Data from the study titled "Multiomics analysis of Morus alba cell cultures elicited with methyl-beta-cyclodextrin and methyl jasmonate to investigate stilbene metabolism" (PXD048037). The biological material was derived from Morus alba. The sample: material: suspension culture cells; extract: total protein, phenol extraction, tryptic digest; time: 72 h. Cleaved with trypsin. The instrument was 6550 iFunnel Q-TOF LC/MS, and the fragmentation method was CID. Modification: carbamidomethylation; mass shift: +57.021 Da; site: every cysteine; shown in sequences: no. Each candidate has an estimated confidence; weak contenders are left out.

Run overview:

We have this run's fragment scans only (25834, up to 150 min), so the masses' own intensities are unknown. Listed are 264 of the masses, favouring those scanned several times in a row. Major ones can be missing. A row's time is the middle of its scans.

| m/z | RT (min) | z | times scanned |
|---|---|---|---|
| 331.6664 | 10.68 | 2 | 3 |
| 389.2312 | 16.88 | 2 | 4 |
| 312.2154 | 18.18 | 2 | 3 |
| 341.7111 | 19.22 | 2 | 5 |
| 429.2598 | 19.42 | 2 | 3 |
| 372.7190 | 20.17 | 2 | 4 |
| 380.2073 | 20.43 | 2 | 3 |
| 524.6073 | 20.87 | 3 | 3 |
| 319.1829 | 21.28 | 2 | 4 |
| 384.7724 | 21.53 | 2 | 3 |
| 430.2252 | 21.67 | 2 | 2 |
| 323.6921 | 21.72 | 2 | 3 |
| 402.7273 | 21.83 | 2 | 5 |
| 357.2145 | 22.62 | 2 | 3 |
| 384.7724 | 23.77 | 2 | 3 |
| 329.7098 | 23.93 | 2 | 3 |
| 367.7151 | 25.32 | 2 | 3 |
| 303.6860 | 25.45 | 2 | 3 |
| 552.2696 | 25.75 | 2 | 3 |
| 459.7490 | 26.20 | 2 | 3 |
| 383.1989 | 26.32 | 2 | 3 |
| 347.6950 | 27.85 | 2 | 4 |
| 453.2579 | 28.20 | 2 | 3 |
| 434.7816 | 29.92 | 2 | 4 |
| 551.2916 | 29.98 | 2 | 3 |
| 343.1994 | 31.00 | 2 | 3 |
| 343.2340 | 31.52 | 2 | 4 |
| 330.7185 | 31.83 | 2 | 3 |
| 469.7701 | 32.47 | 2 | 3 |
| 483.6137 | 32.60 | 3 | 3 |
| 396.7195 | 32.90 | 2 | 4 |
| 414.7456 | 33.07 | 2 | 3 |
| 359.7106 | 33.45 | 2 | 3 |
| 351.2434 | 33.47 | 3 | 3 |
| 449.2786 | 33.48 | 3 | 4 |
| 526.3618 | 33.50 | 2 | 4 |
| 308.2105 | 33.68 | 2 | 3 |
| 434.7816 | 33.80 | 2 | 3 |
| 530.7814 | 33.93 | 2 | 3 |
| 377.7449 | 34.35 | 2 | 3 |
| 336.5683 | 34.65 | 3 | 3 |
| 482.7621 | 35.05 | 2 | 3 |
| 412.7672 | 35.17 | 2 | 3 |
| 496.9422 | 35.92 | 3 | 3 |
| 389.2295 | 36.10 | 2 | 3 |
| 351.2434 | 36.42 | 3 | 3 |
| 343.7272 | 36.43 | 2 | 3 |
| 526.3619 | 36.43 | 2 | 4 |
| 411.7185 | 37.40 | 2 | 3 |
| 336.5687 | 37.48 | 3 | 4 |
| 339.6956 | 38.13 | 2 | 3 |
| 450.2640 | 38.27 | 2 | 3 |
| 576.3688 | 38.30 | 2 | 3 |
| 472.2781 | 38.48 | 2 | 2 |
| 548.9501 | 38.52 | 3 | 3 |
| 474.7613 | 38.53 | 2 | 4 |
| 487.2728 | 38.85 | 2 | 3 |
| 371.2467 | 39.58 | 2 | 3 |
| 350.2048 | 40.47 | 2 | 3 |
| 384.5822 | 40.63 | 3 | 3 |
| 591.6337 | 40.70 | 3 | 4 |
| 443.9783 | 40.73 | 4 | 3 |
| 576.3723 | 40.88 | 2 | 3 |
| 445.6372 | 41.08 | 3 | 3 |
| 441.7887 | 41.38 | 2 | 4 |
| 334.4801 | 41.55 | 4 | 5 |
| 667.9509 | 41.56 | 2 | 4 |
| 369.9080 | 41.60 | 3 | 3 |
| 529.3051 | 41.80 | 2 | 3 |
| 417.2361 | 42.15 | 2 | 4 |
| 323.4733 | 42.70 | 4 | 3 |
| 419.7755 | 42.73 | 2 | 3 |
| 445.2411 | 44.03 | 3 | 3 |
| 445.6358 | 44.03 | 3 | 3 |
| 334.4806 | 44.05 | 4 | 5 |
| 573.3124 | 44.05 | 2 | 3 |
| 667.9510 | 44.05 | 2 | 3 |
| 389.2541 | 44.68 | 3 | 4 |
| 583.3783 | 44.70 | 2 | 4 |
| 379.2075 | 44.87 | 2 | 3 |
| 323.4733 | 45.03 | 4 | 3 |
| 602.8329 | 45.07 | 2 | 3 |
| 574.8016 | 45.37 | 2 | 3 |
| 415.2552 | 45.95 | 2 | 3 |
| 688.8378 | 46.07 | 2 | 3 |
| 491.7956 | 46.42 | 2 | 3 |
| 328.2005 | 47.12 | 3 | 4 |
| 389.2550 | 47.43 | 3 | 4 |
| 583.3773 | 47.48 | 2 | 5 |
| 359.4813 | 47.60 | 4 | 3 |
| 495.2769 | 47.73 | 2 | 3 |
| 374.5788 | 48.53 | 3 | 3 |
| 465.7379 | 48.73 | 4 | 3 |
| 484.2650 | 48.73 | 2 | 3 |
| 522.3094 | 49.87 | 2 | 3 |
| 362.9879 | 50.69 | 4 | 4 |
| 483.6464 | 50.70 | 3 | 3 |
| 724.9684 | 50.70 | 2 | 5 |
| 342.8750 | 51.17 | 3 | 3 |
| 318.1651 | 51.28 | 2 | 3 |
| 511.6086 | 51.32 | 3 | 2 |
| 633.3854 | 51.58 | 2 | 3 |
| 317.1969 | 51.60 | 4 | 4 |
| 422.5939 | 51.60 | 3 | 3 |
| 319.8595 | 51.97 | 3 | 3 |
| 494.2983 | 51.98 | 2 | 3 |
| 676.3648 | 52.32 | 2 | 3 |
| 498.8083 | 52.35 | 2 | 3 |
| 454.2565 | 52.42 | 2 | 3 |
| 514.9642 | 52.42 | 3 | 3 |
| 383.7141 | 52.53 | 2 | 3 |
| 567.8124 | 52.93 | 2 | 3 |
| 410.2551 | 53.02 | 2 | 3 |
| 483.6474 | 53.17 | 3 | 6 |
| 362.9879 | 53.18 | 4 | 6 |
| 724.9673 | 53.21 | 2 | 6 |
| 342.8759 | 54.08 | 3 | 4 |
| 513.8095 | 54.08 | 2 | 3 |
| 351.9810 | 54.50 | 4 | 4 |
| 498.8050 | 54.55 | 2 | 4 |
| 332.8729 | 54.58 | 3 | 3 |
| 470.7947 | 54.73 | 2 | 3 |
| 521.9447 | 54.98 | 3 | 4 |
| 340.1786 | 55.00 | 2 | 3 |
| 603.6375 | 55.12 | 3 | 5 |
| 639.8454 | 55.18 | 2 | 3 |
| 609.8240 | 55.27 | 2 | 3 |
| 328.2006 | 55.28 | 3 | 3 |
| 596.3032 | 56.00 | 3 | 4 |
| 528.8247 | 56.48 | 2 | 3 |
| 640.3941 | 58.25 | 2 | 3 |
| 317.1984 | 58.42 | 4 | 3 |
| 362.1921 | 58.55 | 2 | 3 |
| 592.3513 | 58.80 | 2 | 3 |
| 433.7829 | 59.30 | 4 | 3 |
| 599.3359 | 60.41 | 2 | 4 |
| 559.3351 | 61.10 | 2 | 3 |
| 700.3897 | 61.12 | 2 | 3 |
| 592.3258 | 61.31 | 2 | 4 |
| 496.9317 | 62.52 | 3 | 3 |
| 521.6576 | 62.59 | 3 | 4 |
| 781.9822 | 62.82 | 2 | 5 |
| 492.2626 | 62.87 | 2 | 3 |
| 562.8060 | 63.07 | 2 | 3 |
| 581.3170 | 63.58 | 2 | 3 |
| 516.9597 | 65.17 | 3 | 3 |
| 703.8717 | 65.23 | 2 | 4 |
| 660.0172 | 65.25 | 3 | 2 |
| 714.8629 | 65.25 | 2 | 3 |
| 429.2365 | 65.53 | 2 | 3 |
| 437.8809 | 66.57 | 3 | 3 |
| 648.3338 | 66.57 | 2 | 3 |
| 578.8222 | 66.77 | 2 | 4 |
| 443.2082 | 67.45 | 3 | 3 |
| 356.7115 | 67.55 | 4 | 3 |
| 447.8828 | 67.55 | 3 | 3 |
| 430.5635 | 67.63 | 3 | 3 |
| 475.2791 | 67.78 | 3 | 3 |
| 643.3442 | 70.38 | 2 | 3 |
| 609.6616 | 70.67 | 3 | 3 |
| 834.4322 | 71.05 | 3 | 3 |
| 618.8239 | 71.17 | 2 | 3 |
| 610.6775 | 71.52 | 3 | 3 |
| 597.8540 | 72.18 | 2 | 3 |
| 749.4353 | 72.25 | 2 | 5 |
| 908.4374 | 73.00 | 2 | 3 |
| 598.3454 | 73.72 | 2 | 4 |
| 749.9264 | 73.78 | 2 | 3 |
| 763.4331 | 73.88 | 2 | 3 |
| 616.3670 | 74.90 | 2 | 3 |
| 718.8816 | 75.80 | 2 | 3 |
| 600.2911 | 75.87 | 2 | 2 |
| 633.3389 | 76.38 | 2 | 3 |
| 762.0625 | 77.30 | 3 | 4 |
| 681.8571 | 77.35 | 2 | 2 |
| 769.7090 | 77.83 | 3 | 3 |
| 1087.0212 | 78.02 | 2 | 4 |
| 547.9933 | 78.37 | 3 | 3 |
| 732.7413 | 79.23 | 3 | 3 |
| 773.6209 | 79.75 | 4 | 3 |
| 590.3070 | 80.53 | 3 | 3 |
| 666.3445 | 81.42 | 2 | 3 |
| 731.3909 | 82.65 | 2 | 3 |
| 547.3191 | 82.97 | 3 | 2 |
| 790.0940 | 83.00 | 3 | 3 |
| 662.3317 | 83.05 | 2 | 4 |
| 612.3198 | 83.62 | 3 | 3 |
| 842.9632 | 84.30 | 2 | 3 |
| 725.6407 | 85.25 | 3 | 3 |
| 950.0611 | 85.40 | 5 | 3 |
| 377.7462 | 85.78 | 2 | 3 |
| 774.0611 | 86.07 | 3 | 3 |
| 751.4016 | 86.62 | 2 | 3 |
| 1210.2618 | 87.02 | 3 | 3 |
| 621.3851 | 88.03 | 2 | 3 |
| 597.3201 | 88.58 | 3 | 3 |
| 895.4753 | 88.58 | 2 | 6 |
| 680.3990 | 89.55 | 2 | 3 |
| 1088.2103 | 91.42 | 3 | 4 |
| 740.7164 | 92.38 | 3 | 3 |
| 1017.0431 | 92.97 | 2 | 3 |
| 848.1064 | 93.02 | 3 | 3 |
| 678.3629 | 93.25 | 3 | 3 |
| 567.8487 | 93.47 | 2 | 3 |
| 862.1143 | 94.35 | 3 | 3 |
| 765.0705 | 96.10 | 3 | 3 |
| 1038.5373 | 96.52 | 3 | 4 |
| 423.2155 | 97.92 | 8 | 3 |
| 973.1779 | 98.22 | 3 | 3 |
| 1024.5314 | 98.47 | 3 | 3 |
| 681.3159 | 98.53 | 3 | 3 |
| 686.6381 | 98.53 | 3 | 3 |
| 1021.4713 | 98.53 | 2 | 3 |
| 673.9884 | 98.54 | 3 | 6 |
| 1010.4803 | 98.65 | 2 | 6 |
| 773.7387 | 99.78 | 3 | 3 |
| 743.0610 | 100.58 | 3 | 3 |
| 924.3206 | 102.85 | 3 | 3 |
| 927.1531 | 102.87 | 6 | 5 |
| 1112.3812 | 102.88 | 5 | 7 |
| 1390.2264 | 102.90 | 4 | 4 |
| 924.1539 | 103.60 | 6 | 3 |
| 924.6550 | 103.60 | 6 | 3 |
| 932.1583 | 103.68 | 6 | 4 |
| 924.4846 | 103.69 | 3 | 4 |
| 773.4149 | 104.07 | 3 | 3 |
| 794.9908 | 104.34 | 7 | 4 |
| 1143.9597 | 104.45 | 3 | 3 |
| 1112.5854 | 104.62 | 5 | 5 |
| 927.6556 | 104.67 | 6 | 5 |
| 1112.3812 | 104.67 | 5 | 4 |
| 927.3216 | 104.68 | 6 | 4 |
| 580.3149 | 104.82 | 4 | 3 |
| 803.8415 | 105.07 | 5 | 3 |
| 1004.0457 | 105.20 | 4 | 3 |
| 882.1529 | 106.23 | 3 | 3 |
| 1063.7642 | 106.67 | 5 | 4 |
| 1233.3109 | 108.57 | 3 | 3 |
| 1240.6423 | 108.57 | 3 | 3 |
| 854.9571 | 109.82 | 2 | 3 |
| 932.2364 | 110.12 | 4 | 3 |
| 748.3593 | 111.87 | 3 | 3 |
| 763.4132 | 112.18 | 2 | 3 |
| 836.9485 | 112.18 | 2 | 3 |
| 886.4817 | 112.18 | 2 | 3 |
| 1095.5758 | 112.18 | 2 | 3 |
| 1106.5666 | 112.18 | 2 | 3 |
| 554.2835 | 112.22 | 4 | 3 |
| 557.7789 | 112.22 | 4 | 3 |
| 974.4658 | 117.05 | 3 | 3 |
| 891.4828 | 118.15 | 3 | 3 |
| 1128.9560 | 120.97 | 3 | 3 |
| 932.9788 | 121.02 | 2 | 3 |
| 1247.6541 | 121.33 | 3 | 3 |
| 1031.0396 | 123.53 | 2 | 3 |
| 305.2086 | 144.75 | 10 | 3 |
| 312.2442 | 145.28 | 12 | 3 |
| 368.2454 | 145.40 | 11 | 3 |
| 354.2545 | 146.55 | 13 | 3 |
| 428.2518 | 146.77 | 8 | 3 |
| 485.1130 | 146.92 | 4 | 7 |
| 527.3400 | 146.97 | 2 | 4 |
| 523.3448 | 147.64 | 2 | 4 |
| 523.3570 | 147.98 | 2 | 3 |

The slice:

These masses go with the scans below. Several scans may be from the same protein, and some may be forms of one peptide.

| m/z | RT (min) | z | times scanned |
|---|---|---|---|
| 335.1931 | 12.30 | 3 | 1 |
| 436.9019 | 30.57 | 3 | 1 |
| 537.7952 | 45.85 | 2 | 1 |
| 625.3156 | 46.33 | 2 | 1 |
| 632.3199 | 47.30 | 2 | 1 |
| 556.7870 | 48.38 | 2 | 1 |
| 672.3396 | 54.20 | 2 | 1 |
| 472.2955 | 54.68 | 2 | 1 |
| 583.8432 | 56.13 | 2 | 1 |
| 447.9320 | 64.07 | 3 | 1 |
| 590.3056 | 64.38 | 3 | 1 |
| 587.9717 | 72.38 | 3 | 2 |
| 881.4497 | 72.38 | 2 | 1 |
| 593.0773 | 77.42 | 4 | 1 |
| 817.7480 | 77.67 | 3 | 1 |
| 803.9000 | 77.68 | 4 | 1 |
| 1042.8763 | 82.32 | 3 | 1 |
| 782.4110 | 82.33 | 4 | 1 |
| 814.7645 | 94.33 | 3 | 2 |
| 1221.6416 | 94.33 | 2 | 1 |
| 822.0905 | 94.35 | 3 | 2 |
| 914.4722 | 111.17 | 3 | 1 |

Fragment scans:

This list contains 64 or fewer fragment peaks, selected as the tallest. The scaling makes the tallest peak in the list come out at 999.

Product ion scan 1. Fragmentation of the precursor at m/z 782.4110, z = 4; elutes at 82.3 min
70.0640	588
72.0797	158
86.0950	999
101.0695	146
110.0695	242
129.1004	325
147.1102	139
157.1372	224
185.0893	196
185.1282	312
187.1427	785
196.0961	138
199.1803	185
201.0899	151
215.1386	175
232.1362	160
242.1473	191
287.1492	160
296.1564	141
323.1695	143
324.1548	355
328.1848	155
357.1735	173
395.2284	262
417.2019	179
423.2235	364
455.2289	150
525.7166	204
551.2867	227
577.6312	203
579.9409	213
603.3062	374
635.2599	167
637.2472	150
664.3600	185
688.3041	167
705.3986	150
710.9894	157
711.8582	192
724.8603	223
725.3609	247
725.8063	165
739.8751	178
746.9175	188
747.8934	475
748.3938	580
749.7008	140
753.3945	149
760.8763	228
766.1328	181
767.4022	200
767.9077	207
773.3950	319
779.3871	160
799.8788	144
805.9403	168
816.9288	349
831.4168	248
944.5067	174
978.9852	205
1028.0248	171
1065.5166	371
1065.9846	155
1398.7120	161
Fragment matches: 70.0640 [P immonium] | 72.0797 [V immonium] | 86.0950 [L/I immonium] | 101.0695 [Q immonium] | 110.0695 [H immonium] | 129.1004 [y1-H2O] | 147.1102 [y1] | 185.1282 [b2] | 242.1473 [b3] | 324.1548 [int(PPE)] | 357.1735 [b4] | 423.2235 [int(PPEV)] | 603.3062 [y5] | 664.3600 [int(PPEVQI)] | 724.8603 [b14²⁺] | 725.3609 [b14²⁺ iso1] | 747.8934 [y13²⁺] | 748.3938 [y13²⁺ iso1] | 816.9288 [b16²⁺] | 831.4168 [y7] | 944.5067 [y8] | 1028.0248 [b20²⁺]
Ranked matches: {"LAGDPNLHFVESPALAPPEVQIDLAEQQK": "90%"}

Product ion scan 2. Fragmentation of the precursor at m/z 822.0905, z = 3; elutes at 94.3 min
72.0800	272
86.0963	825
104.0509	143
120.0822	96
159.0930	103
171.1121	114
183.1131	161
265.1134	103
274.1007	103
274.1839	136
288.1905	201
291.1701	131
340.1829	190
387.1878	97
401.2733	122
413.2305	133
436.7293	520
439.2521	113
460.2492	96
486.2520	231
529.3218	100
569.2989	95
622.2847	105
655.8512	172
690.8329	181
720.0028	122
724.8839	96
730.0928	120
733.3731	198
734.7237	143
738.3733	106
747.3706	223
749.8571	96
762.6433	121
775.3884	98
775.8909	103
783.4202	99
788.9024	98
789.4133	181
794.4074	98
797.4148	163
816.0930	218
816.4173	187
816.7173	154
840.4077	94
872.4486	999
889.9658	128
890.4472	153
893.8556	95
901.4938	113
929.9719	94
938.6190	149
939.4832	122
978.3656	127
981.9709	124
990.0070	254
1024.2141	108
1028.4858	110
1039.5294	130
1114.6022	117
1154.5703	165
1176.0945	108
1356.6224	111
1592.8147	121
Fragment matches: 72.0800 [V immonium] | 86.0963 [L/I immonium] | 120.0822 [F immonium] | 171.1121 [b2] | 274.1007 [int(GSE)] | 274.1839 [y2] | 387.1878 [b4] | 436.7293 [y8²⁺] | 439.2521 [int(PEIV)] | 460.2492 [y4] | 486.2520 [b5] | 569.2989 [b6-H2O] | 655.8512 [y12²⁺] | 775.3884 [y7] | 816.0930 [precursor-H2O³⁺] | 816.4173 [precursor-NH3³⁺] | 840.4077 [y15²⁺] | 872.4486 [y8] | 889.9658 [y16²⁺] | 939.4832 [y17²⁺] | 990.0070 [y18²⁺] | 1039.5294 [y19²⁺] | 1154.5703 [b11] | 1176.0945 [y22²⁺] | 1592.8147 [b15]
Ranked matches: {"LGSEVTVVEFAPEIVPSLDGEVR and a sodium ion in place of a proton (+21.982 Da), position not fixed by the fragments": "90%"}

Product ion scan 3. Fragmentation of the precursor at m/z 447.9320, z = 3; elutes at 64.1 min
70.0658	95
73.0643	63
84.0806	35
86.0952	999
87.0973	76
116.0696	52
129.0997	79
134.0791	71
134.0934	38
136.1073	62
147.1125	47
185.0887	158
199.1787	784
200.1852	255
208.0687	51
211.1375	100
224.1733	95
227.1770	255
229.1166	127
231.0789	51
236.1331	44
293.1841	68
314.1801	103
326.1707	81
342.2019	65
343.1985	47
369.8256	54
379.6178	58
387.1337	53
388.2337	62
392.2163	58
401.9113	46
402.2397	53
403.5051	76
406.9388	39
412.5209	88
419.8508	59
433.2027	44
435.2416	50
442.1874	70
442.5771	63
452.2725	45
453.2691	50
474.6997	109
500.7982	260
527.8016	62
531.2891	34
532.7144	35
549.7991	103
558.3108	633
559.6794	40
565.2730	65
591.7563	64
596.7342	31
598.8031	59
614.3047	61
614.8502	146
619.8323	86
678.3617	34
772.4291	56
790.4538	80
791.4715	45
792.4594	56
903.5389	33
Fragment matches: 70.0658 [P immonium] | 84.0806 [K-NH3 immonium] | 86.0952 [L/I immonium] | 87.0973 [L/I immonium iso1] | 147.1125 [y1] | 199.1787 [a2] | 227.1770 [b2] | 326.1707 [int(IDP)] | 342.2019 [b3] | 452.2725 [y7²⁺] | 453.2691 [int(PILE)] | 500.7982 [y8²⁺] | 531.2891 [y4-NH3] | 549.7991 [y9-NH3²⁺] | 558.3108 [y9²⁺] | 614.8502 [y10²⁺] | 772.4291 [y6-H2O] | 790.4538 [y6] | 903.5389 [y7]
Ranked matches: {"LIDPILECLKK": "98%"}

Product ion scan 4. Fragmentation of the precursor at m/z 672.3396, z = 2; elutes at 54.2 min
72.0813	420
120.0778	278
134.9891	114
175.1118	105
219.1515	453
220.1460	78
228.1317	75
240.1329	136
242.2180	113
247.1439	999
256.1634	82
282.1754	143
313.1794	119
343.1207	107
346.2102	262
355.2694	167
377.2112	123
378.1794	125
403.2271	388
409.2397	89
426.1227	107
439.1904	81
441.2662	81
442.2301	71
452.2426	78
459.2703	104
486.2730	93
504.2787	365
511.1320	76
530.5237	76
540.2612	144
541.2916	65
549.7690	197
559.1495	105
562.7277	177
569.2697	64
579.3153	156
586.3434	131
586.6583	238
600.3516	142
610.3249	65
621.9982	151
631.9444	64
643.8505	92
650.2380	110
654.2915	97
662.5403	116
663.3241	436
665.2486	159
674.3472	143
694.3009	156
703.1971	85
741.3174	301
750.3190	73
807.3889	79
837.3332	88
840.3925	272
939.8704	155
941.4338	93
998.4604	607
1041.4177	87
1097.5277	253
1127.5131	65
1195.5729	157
Fragment matches: 72.0813 [V immonium] | 120.0778 [F immonium] | 219.1515 [a2] | 247.1439 [b2] | 346.2102 [b3] | 378.1794 [y3] | 403.2271 [b4] | 486.2730 [b5-H2O] | 504.2787 [b5] | 540.2612 [y10-H2O²⁺] | 654.2915 [y5] | 663.3241 [precursor-H2O²⁺] | 741.3174 [y6] | 840.3925 [y7] | 941.4338 [y8] | 998.4604 [y9] | 1097.5277 [y10]
Ranked matches: {"VFVGTVSEFCAK": "99%"}

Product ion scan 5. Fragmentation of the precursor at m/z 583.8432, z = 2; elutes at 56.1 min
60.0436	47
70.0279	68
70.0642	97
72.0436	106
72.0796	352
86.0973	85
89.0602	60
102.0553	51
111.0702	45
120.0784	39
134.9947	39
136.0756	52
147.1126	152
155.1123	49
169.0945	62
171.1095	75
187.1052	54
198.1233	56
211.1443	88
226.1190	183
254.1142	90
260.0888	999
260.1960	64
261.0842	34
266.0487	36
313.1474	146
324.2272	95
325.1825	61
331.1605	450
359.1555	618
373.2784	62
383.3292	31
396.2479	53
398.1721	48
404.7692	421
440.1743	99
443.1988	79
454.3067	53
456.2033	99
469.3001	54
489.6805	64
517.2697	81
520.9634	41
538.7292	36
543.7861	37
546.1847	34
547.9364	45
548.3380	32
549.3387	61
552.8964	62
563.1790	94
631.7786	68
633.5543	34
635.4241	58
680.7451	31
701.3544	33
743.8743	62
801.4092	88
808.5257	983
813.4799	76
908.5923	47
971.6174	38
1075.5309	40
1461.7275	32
Fragment matches: 60.0436 [a1] | 70.0642 [P immonium] | 72.0796 [V immonium] | 86.0973 [L/I immonium] | 147.1126 [y1] | 198.1233 [int(PQ-CO)] | 211.1443 [int(PL)] | 226.1190 [int(PQ)] | 260.0888 [b3] | 260.1960 [y2] | 324.2272 [int(PLL)] | 331.1605 [a4] | 359.1555 [b4] | 373.2784 [y3] | 396.2479 [y7-NH3²⁺] | 404.7692 [y7²⁺] | 454.3067 [y8²⁺] | 456.2033 [b5] | 549.3387 [int(PQPLL)] | 808.5257 [y7]
Ranked matches: {"SGDVPQPLLLK": "99%"}

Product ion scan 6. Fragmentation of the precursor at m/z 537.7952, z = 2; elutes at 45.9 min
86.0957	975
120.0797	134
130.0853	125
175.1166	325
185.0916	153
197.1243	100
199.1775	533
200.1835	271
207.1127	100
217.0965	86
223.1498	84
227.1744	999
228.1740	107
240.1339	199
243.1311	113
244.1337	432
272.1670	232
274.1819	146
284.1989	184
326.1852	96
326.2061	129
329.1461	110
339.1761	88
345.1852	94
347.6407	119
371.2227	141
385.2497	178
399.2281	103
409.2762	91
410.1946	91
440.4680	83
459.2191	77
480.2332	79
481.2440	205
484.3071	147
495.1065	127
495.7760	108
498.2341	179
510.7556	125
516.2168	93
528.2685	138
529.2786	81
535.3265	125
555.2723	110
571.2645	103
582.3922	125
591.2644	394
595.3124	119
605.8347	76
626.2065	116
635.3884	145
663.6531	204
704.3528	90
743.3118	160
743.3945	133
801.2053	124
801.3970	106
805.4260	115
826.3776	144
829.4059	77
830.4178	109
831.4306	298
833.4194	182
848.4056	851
Fragment matches: 86.0957 [L/I immonium] | 175.1166 [y1] | 199.1775 [a2] | 227.1744 [b2] | 274.1819 [y2] | 284.1989 [b3] | 371.2227 [b4] | 481.2440 [y9²⁺] | 484.3071 [b5] | 529.2786 [precursor-NH3²⁺] | 591.2644 [y5] | 704.3528 [y6] | 801.3970 [b8] | 848.4056 [y8]
Ranked matches: {"LLGSLSDDVR": "75%"}

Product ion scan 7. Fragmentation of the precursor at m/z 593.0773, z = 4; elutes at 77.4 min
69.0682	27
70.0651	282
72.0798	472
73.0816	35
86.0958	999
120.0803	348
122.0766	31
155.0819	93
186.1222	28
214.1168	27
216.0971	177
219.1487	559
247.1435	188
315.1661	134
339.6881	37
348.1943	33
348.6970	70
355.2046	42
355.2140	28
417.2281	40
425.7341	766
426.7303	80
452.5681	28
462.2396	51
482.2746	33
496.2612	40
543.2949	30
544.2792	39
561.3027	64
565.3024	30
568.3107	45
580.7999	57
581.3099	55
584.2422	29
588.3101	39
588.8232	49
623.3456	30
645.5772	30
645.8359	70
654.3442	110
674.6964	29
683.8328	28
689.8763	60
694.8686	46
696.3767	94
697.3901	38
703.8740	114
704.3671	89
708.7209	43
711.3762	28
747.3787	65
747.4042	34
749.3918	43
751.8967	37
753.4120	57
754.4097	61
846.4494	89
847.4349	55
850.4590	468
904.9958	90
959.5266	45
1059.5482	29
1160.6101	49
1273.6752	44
Fragment matches: 70.0651 [P immonium] | 72.0798 [V immonium] | 73.0816 [V immonium iso1] | 86.0958 [L/I immonium] | 120.0803 [F immonium] | 155.0819 [int(PG)] | 186.1222 [int(NV-CO)] | 214.1168 [int(NV)] | 216.0971 [int(TN)] | 315.1661 [int(TNV)] | 348.6970 [y6²⁺] | 355.2046 [y3] | 425.7341 [y8²⁺] | 482.2746 [y9²⁺] | 496.2612 [int(PGPML)] | 580.7999 [y11-NH3²⁺] | 588.3101 [precursor-NH3⁴⁺] | 696.3767 [y6] | 753.4120 [y7] | 754.4097 [y7 iso1] | 850.4590 [y8] | 1160.6101 [y11-NH3]
Ranked matches: {"FATNVPGVYAIGDVIPGPMLAHK selected as M+2": "35%"}

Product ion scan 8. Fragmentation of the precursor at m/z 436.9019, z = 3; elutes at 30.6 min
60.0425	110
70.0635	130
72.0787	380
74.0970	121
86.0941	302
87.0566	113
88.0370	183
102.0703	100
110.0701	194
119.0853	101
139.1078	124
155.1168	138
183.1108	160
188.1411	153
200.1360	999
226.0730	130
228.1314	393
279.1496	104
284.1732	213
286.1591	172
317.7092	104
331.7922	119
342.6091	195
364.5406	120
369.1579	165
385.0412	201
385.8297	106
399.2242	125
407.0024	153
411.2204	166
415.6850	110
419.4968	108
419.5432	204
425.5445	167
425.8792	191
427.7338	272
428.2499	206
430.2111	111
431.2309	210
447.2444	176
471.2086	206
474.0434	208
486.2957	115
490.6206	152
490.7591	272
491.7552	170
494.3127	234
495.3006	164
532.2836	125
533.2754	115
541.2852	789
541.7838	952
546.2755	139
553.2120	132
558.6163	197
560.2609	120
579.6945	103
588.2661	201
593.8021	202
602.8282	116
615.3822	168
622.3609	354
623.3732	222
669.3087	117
Fragment matches: 70.0635 [P immonium] | 72.0787 [V immonium] | 86.0941 [L/I immonium] | 87.0566 [a1] | 110.0701 [H immonium] | 200.1360 [a2] | 228.1314 [b2] | 284.1732 [y2] | 431.2309 [precursor-NH3³⁺] | 447.2444 [y9²⁺] | 490.7591 [y10²⁺] | 494.3127 [y4] | 532.2836 [y11-H2O²⁺] | 541.2852 [y11²⁺] | 541.7838 [y11²⁺ iso1] | 588.2661 [b6] | 622.3609 [y6] | 669.3087 [b7-H2O]
Ranked matches: {"NLTSDGVGAPIHK": "99%"}

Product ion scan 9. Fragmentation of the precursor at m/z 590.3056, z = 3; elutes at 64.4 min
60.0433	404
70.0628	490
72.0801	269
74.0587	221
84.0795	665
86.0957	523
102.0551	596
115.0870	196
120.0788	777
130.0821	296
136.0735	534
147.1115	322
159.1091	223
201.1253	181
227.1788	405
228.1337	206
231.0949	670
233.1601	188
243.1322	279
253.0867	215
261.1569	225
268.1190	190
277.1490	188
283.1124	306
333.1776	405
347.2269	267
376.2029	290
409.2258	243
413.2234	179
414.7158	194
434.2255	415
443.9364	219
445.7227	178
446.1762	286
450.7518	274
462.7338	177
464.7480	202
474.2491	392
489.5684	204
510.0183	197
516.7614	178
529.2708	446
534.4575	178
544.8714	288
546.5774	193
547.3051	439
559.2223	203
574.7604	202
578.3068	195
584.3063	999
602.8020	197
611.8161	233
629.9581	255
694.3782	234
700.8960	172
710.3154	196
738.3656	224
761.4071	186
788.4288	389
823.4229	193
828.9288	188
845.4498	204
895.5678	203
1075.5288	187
Fragment matches: 74.0587 [y1²⁺] | 84.0795 [K-NH3 immonium] | 86.0957 [L/I immonium] | 102.0551 [E immonium] | 120.0788 [F immonium] | 147.1115 [y1] | 261.1569 [b2] | 333.1776 [y3] | 414.7158 [b7-NH3²⁺] | 434.2255 [y4] | 462.7338 [y8²⁺] | 464.7480 [b8-H2O²⁺] | 529.2708 [b4-NH3] | 547.3051 [y5] | 584.3063 [precursor-H2O³⁺] | 602.8020 [b10-H2O²⁺] | 611.8161 [b10²⁺] | 694.3782 [y6] | 738.3656 [b13-H2O²⁺] | 788.4288 [b6] | 823.4229 [y7] | 845.4498 [b7] | 1075.5288 [b9]
Ranked matches: {"FLREELGTEFLTGEK": "90%"}

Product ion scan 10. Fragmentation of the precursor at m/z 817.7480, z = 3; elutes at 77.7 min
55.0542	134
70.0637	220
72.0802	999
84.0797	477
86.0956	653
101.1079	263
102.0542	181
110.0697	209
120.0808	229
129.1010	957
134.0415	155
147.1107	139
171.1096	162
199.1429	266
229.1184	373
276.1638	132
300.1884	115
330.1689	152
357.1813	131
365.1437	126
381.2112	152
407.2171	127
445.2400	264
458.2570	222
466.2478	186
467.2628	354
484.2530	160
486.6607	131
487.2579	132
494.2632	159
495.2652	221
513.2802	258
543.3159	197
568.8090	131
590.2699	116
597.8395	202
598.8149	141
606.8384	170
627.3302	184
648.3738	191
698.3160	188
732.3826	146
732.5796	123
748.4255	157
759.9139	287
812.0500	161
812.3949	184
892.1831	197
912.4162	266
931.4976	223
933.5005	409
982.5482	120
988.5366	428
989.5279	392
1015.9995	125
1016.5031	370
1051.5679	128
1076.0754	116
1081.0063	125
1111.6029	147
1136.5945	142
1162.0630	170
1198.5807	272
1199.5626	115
Fragment matches: 70.0637 [P immonium] | 72.0802 [V immonium] | 84.0797 [K-NH3 immonium] | 86.0956 [L/I immonium] | 101.1079 [a1] | 102.0542 [E immonium] | 110.0697 [H immonium] | 120.0808 [F immonium] | 129.1010 [y1-H2O] | 147.1107 [y1] | 627.3302 [b11²⁺] | 732.3826 [b6] | 812.0500 [precursor-NH3³⁺] | 1015.9995 [y18²⁺] | 1162.0630 [y20²⁺]
Ranked matches: {"KYEPTIGVEVHPLDFFTNCGK": "90%"}

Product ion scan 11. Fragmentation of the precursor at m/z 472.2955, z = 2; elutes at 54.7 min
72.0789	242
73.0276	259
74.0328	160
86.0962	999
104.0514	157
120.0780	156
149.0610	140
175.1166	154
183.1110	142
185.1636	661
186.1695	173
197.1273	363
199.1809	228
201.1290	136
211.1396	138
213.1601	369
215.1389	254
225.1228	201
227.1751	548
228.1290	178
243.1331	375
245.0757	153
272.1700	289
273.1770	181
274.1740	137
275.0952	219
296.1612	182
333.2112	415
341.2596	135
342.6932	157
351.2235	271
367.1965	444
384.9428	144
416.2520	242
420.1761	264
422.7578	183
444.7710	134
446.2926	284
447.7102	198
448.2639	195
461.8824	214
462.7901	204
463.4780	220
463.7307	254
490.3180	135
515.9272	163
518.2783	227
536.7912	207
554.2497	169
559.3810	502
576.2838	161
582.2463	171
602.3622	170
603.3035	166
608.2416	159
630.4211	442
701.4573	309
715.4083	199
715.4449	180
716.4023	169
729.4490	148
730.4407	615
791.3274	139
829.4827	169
Fragment matches: 72.0789 [V immonium] | 86.0962 [L/I immonium] | 215.1389 [a2] | 225.1228 [b2-H2O] | 243.1331 [b2] | 296.1612 [b3-H2O] | 333.2112 [y3] | 367.1965 [b4-H2O] | 446.2926 [y4] | 559.3810 [y5] | 630.4211 [y6] | 701.4573 [y7]
Ranked matches: {"ELAALLVSK": "99%"}

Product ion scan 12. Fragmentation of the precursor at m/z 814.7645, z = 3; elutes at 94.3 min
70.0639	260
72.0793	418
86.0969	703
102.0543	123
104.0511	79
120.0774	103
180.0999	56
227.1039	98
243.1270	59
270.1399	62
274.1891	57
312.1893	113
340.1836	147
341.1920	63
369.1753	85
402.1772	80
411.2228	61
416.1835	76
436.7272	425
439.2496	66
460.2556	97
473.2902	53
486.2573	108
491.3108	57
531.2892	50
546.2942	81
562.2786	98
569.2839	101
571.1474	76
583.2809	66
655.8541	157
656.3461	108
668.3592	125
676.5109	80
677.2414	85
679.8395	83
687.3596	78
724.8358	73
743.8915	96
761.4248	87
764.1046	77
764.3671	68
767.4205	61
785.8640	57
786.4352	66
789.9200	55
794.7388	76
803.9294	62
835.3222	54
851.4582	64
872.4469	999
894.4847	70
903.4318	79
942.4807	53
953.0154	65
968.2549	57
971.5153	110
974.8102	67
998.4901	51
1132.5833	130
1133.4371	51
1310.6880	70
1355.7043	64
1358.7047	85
Compared with scan 2, the neutral mass is about 21.98 Da lighter. Shared peaks include that scan's b5, y2, y4, y8, y8²⁺ and y12²⁺. Shifted by that mass: scan 2's b11 to 1132.5833.
Fragment matches: 70.0639 [P immonium] | 72.0793 [V immonium] | 86.0969 [L/I immonium] | 102.0543 [E immonium] | 227.1039 [int(PE)] | 274.1891 [y2] | 369.1753 [b4-H2O] | 411.2228 [int(APEI)] | 436.7272 [y8²⁺] | 460.2556 [y4] | 486.2573 [b5] | 569.2839 [b6-H2O] | 655.8541 [y12²⁺] | 668.3592 [b7-H2O] | 767.4205 [b8-H2O] | 872.4469 [y8] | 971.5153 [y9] | 1132.5833 [b11] | 1310.6880 [y12] | 1358.7047 [b13]
Ranked matches: {"LGSEVTVVEFAPEIVPSLDGEVR": "90%"}

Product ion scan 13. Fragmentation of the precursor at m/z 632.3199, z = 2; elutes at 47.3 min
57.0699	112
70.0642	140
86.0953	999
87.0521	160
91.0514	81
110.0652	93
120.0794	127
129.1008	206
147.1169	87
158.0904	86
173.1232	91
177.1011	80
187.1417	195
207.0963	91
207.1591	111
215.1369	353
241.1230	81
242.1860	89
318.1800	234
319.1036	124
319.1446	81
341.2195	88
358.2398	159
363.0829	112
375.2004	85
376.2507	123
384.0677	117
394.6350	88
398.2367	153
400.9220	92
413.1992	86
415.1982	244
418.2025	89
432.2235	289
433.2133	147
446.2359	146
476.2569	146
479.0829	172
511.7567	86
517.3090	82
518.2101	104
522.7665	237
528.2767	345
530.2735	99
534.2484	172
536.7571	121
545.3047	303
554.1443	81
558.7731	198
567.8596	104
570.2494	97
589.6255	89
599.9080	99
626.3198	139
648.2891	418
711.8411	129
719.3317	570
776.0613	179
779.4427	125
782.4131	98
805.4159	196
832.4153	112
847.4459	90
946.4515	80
Fragment matches: nothing assigned
Ranked matches: none found

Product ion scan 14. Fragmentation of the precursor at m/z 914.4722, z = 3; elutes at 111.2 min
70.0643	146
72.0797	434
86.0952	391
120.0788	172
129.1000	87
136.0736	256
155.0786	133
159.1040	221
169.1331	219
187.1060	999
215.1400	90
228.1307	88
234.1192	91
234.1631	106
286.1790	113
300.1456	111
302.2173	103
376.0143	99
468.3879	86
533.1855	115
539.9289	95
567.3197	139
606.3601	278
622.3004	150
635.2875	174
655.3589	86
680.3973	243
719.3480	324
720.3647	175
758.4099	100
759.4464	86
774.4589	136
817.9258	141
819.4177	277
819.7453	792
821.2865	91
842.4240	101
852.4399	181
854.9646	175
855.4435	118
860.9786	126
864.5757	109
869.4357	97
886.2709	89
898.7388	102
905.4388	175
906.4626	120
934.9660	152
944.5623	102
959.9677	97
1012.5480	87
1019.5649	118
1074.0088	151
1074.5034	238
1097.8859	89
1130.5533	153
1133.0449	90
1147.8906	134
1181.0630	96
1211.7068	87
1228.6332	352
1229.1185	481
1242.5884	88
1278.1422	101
Fragment matches: 70.0643 [P immonium] | 72.0797 [V immonium] | 86.0952 [L/I immonium] | 136.0736 [Y immonium] | 187.1060 [b2] | 286.1790 [b3] | 622.3004 [y5] | 719.3480 [y6] | 852.4399 [y21³⁺] | 869.4357 [b15²⁺] | 905.4388 [y7] | 934.9660 [y15²⁺] | 1074.0088 [y17²⁺] | 1074.5034 [y17²⁺ iso1] | 1130.5533 [y18²⁺] | 1228.6332 [y20²⁺] | 1278.1422 [y21²⁺]
Ranked matches: {"SVVPVLYDWLSNHNLVWPSLSCR": "90%"}

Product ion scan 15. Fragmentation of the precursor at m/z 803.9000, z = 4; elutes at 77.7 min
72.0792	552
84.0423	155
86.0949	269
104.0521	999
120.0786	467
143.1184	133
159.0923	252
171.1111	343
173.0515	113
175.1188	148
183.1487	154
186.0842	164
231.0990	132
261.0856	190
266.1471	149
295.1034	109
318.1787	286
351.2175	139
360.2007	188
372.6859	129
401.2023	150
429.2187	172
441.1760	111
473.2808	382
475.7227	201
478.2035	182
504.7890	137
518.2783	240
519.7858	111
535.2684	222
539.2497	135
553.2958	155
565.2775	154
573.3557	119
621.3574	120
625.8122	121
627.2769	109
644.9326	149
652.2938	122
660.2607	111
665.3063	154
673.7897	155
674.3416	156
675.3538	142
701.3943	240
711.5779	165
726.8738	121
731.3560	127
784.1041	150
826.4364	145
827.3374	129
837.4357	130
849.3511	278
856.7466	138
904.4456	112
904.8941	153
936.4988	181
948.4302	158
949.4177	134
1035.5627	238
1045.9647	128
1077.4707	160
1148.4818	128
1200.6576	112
Fragment matches: 72.0792 [V immonium] | 86.0949 [L/I immonium] | 104.0521 [M immonium] | 120.0786 [F immonium] | 159.0923 [W immonium] | 175.1188 [y1] | 360.2007 [y3] | 473.2808 [y4] | 518.2783 [b9²⁺] | 627.2769 [b5] | 675.3538 [b11²⁺] | 701.3943 [y6] | 837.4357 [b7] | 936.4988 [b8] | 1035.5627 [b9]
Ranked matches: {"LNDHFPLVVWQTGSGTQSNMNANEVIANR": "90%"}

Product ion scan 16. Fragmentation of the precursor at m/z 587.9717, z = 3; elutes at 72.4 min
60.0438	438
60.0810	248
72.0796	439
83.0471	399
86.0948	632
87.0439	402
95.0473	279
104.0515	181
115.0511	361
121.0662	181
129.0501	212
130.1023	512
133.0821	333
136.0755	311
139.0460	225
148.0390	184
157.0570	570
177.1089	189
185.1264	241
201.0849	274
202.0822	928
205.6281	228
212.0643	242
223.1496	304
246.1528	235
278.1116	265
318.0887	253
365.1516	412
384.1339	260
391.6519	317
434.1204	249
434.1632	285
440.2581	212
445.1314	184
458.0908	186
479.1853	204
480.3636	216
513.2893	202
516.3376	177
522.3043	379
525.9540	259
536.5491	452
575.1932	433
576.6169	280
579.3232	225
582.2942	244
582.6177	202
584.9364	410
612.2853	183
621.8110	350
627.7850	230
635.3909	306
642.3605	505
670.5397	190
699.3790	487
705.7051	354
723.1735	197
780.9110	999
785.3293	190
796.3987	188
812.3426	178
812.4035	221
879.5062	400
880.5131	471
Fragment matches: 60.0438 [a1] | 86.0948 [L/I immonium] | 136.0755 [Y immonium] | 202.0822 [b2] | 246.1528 [y2] | 365.1516 [b3] | 440.2581 [y7²⁺] | 479.1853 [b4] | 522.3043 [y4] | 582.2942 [precursor-NH3³⁺] | 612.2853 [b10-NH3²⁺] | 635.3909 [y5] | 642.3605 [y10²⁺] | 699.3790 [y11²⁺] | 780.9110 [y12²⁺] | 879.5062 [y7]
Ranked matches: {"SNYNFEKPFLYLAR": "99%"}

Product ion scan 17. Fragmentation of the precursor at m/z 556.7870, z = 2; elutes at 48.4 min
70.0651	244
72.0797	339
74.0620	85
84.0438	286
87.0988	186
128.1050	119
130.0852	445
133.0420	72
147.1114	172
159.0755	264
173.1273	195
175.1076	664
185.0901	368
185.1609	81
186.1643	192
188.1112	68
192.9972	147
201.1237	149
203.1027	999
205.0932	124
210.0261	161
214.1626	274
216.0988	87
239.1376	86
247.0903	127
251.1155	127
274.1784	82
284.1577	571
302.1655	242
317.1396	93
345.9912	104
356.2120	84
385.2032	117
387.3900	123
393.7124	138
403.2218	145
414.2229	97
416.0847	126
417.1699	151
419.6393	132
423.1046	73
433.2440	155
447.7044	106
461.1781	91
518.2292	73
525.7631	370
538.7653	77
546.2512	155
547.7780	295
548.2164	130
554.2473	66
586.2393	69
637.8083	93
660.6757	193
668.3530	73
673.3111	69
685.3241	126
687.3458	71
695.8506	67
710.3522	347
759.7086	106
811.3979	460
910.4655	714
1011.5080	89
Fragment matches: 72.0797 [V immonium] | 84.0438 [E-H2O immonium] | 130.0852 [y1-NH3] | 147.1114 [y1] | 159.0755 [int(TG)] | 173.1273 [int(TV-CO)] | 175.1076 [a2] | 185.0901 [b2-H2O] | 201.1237 [int(TV)] | 203.1027 [b2] | 274.1784 [a3] | 284.1577 [b3-H2O] | 302.1655 [b3] | 385.2032 [b4-H2O] | 403.2218 [b4] | 547.7780 [precursor-H2O²⁺] | 710.3522 [y6] | 811.3979 [y7] | 910.4655 [y8] | 1011.5080 [y9]
Ranked matches: {"TTVTGVEMFK": "99%"}

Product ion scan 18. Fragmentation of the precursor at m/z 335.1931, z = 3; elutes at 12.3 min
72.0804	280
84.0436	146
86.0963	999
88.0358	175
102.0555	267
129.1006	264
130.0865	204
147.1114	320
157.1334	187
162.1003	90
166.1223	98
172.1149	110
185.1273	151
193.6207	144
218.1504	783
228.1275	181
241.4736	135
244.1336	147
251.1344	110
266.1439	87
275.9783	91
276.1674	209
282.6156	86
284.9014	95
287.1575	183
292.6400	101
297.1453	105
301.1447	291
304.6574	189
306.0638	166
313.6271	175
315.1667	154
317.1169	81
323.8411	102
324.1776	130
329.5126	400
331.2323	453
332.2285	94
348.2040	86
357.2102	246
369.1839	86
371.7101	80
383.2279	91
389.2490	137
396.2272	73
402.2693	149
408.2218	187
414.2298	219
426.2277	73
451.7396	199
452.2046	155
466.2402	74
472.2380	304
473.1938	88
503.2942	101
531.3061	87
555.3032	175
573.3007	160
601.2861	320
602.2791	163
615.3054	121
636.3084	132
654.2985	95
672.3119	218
Fragment matches: 72.0804 [V immonium] | 86.0963 [L/I immonium] | 244.1336 [b2] | 251.1344 [b5²⁺] | 276.1674 [y2] | 287.1575 [y5-NH3²⁺] | 315.1667 [b3] | 329.5126 [precursor-NH3³⁺] | 371.7101 [y7-H2O²⁺] | 389.2490 [y3] | 396.2272 [b4-H2O] | 414.2298 [b4] | 503.2942 [y4] | 573.3007 [y5-NH3] | 615.3054 [b6]
Ranked matches: {"DKAVSNLTR": "85%"}
Probably mixed in: KEVDEAIAK/3 at m/z 334.85, with 147.1114 [y1] | 218.1504 [y2] | 331.2323 [y3] | 357.2102 [b3] | 402.2693 [y4] | 472.2380 [b4] | 601.2861 [b5]

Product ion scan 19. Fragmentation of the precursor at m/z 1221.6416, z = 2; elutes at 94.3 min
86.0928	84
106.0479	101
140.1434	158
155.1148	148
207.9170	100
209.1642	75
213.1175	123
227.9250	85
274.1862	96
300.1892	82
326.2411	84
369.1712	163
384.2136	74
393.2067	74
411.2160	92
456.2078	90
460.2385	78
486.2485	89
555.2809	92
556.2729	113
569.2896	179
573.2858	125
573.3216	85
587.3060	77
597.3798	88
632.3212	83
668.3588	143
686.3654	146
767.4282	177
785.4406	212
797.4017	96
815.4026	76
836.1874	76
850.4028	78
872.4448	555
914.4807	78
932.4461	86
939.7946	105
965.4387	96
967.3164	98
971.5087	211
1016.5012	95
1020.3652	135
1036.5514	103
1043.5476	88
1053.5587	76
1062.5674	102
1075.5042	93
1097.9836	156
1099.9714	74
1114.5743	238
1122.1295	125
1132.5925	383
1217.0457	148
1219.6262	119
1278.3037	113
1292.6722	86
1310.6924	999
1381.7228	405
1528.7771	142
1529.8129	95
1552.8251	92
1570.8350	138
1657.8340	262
The same neutral mass as scan 12, in a different charge state and at about the same time. Recurring here: that scan's b5, b11, y2, y8, y9 and y12.
Fragment matches: 274.1862 [y2] | 300.1892 [int(VTV)] | 369.1712 [b4-H2O] | 486.2485 [b5] | 569.2896 [b6-H2O] | 587.3060 [b6] | 668.3588 [b7-H2O] | 686.3654 [b7] | 767.4282 [b8-H2O] | 785.4406 [b8] | 872.4448 [y8] | 914.4807 [b9] | 971.5087 [y9] | 1043.5476 [b10-H2O] | 1114.5743 [b11-H2O] | 1132.5925 [b11] | 1292.6722 [y12-H2O] | 1310.6924 [y12] | 1381.7228 [y13] | 1528.7771 [y14] | 1552.8251 [b15-H2O] | 1570.8350 [b15] | 1657.8340 [y15]
Ranked matches: {"LGSEVTVVEFAPEIVPSLDGEVR": "90%"}

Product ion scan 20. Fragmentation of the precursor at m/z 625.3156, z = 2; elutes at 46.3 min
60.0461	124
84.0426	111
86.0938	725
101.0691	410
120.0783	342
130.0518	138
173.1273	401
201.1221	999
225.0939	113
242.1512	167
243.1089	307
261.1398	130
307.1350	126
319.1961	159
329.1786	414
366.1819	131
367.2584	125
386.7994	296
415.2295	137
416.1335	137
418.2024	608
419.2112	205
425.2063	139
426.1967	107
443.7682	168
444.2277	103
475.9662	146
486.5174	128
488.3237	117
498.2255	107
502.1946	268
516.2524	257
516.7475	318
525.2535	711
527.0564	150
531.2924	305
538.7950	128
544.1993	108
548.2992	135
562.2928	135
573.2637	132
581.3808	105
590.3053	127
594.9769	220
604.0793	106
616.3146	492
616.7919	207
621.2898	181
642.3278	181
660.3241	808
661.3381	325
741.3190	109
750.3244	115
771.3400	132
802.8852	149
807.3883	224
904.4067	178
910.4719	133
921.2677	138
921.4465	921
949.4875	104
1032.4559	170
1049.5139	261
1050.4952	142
Fragment matches: 84.0426 [E-H2O immonium] | 86.0938 [L/I immonium] | 101.0691 [Q immonium] | 120.0783 [F immonium] | 173.1273 [a2] | 201.1221 [b2] | 242.1512 [int(LQ)] | 243.1089 [int(QN)] | 329.1786 [b3] | 418.2024 [y4] | 425.2063 [b4-H2O] | 426.1967 [b4-NH3] | 516.2524 [y9-H2O²⁺] | 516.7475 [y9-NH3²⁺] | 525.2535 [y9²⁺] | 531.2924 [y5] | 573.2637 [b5-NH3] | 616.3146 [precursor-H2O²⁺] | 616.7919 [precursor-NH3²⁺] | 642.3278 [y6-H2O] | 660.3241 [y6] | 807.3883 [y7] | 904.4067 [y8-NH3] | 921.4465 [y8] | 1032.4559 [y9-NH3] | 1049.5139 [y9]
Ranked matches: {"SLQNFEIGGER": "99%"}

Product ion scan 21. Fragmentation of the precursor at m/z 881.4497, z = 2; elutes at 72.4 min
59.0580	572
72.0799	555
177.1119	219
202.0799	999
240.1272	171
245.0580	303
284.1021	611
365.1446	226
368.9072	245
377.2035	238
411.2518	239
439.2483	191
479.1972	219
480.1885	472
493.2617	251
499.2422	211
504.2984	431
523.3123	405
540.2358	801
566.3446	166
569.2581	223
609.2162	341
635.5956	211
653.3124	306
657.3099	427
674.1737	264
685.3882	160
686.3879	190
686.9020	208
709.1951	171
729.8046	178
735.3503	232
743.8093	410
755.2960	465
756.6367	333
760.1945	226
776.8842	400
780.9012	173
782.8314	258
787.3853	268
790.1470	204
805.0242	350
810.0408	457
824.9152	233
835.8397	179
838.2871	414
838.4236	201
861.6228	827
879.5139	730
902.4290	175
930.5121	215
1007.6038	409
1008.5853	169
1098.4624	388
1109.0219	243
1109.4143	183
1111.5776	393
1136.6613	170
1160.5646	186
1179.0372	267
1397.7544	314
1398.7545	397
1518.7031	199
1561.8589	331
Same neutral mass as scan 16, at another charge and at about the same time. Shared peaks include that scan's b2, b3, b4, y7 and y12²⁺.
Fragment matches: 202.0799 [b2] | 365.1446 [b3] | 479.1972 [b4] | 504.2984 [y8²⁺] | 755.2960 [b6] | 780.9012 [y12²⁺] | 879.5139 [y7] | 1007.6038 [y8] | 1136.6613 [y9] | 1397.7544 [y11] | 1398.7545 [y11 iso1]
Ranked matches: {"SNYNFEKPFLYLAR": "90%"}

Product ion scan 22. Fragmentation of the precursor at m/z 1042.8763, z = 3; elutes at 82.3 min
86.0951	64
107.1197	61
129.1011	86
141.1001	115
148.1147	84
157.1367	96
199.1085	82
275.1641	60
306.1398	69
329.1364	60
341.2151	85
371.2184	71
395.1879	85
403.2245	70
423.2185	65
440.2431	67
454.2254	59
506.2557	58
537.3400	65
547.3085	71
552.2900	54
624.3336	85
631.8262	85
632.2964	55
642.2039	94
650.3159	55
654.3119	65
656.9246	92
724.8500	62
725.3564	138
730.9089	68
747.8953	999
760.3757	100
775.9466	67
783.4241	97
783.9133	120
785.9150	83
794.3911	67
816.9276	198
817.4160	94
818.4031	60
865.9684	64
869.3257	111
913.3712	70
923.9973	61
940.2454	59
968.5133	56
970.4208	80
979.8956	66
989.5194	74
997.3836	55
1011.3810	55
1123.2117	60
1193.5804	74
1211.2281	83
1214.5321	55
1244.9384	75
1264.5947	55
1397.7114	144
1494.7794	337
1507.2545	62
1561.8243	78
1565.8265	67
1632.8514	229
Same neutral mass as scan 1, at another charge and at about the same time. Shared peaks include scan 1's b14²⁺, b16²⁺ and y13²⁺.
Fragment matches: 86.0951 [L/I immonium] | 129.1011 [y1-H2O] | 341.2151 [int(VQI)] | 403.2245 [y3] | 454.2254 [b5] | 632.2964 [b12-NH3²⁺] | 724.8500 [b14²⁺] | 747.8953 [y13²⁺] | 783.4241 [y14²⁺] | 816.9276 [b16²⁺] | 818.4031 [b8] | 923.9973 [y17²⁺] | 1193.5804 [b11] | 1397.7114 [y12] | 1494.7794 [y13] | 1507.2545 [y28²⁺] | 1561.8243 [b15] | 1565.8265 [y14] | 1632.8514 [b16]
Ranked matches: {"LAGDPNLHFVESPALAPPEVQIDLAEQQK": "90%"}

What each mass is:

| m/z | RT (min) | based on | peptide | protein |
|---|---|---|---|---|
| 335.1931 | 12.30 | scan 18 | DKAVSNLTR | Dihydrolipoyl dehydrogenase (W9R882) |
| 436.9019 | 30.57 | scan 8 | NLTSDGVGAPIHK | WD-40 repeat-containing protein MSI4 (W9QS57) |
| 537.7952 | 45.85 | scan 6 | LLGSLSDDVR (uncertain) | - |
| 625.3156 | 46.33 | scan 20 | SLQNFEIGGER | fumarate hydratase (W9RTY2) |
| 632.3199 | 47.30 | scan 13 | no label | - |
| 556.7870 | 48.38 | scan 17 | TTVTGVEMFK | Elongation factor Tu (W9QVI5) |
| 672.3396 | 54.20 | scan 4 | VFVGTVSEFCAK | Universal stress protein A-like protein (W9S0L1) |
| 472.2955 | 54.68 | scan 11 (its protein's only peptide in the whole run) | ELAALLVSK | 26S proteasome non-ATPase regulatory subunit 1 homolog (W9RXQ6) (rests on one peptide) |
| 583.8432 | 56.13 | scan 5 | SGDVPQPLLLK | Pyruvate kinase (W9RWF7) |
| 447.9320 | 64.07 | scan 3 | LIDPILECLKK | PAL1 |
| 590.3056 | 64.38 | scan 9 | FLREELGTEFLTGEK | PAL1 |
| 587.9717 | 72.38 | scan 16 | SNYNFEKPFLYLAR | GTP-binding nuclear protein (W9RXL6) |
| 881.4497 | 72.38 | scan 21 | SNYNFEKPFLYLAR | GTP-binding nuclear protein (W9RXL6) |
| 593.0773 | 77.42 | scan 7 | FATNVPGVYAIGDVIPGPMLAHK selected as M+2 (only a guess) | Dihydrolipoyl dehydrogenase (W9R882), if the peptide is right |
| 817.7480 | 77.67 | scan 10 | KYEPTIGVEVHPLDFFTNCGK | GTP-binding nuclear protein (W9RXL6) |
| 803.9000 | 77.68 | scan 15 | LNDHFPLVVWQTGSGTQSNMNANEVIANR | fumarate hydratase (W9RTY2) |
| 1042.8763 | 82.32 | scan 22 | LAGDPNLHFVESPALAPPEVQIDLAEQQK | a variant or close relative of GTP-binding nuclear protein (W9RXL6) |
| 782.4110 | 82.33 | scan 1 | LAGDPNLHFVESPALAPPEVQIDLAEQQK | a variant or close relative of GTP-binding nuclear protein (W9RXL6) |
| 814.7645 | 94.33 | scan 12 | LGSEVTVVEFAPEIVPSLDGEVR | Dihydrolipoyl dehydrogenase (W9R882) |
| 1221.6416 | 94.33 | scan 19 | LGSEVTVVEFAPEIVPSLDGEVR | Dihydrolipoyl dehydrogenase (W9R882) |
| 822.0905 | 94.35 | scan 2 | LGSEVTVVEFAPEIVPSLDGEVR + a sodium ion in place of a proton (+21.982 Da) (site open) | Dihydrolipoyl dehydrogenase (W9R882) |
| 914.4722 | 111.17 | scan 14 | SVVPVLYDWLSNHNLVWPSLSCR | WD-40 repeat-containing protein MSI4 (W9QS57) |

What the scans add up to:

- Scans 1, 10, 16, 21 and 22: 3 peptides of GTP-binding nuclear protein (L484_025645, W9RXL6, Morus notabilis) or of its close relatives.
- Scans 2, 12, 18 and 19: 2 peptides of Dihydrolipoyl dehydrogenase (L484_026150, W9R882, Morus notabilis). These scans cover residues 123-131 and 230-252 of its 501 residues. Scan 7 may belong here too.
- Scans 3 and 9: 2 peptides of Phenylalanine ammonia-lyase (PAL1, A0A0M4KXK5, Morus alba). These scans cover residues 669-683 and 703-713 of its 722 residues.
- Scans 8 and 14: 2 peptides of WD-40 repeat-containing protein MSI4 (L484_027277, W9QS57, Morus notabilis). These scans cover residues 55-77 and 388-400 of its 527 residues.
- Scans 15 and 20: 2 peptides of fumarate hydratase (L484_007482, W9RTY2, Morus notabilis). These scans cover residues 59-69 and 116-144 of its 494 residues.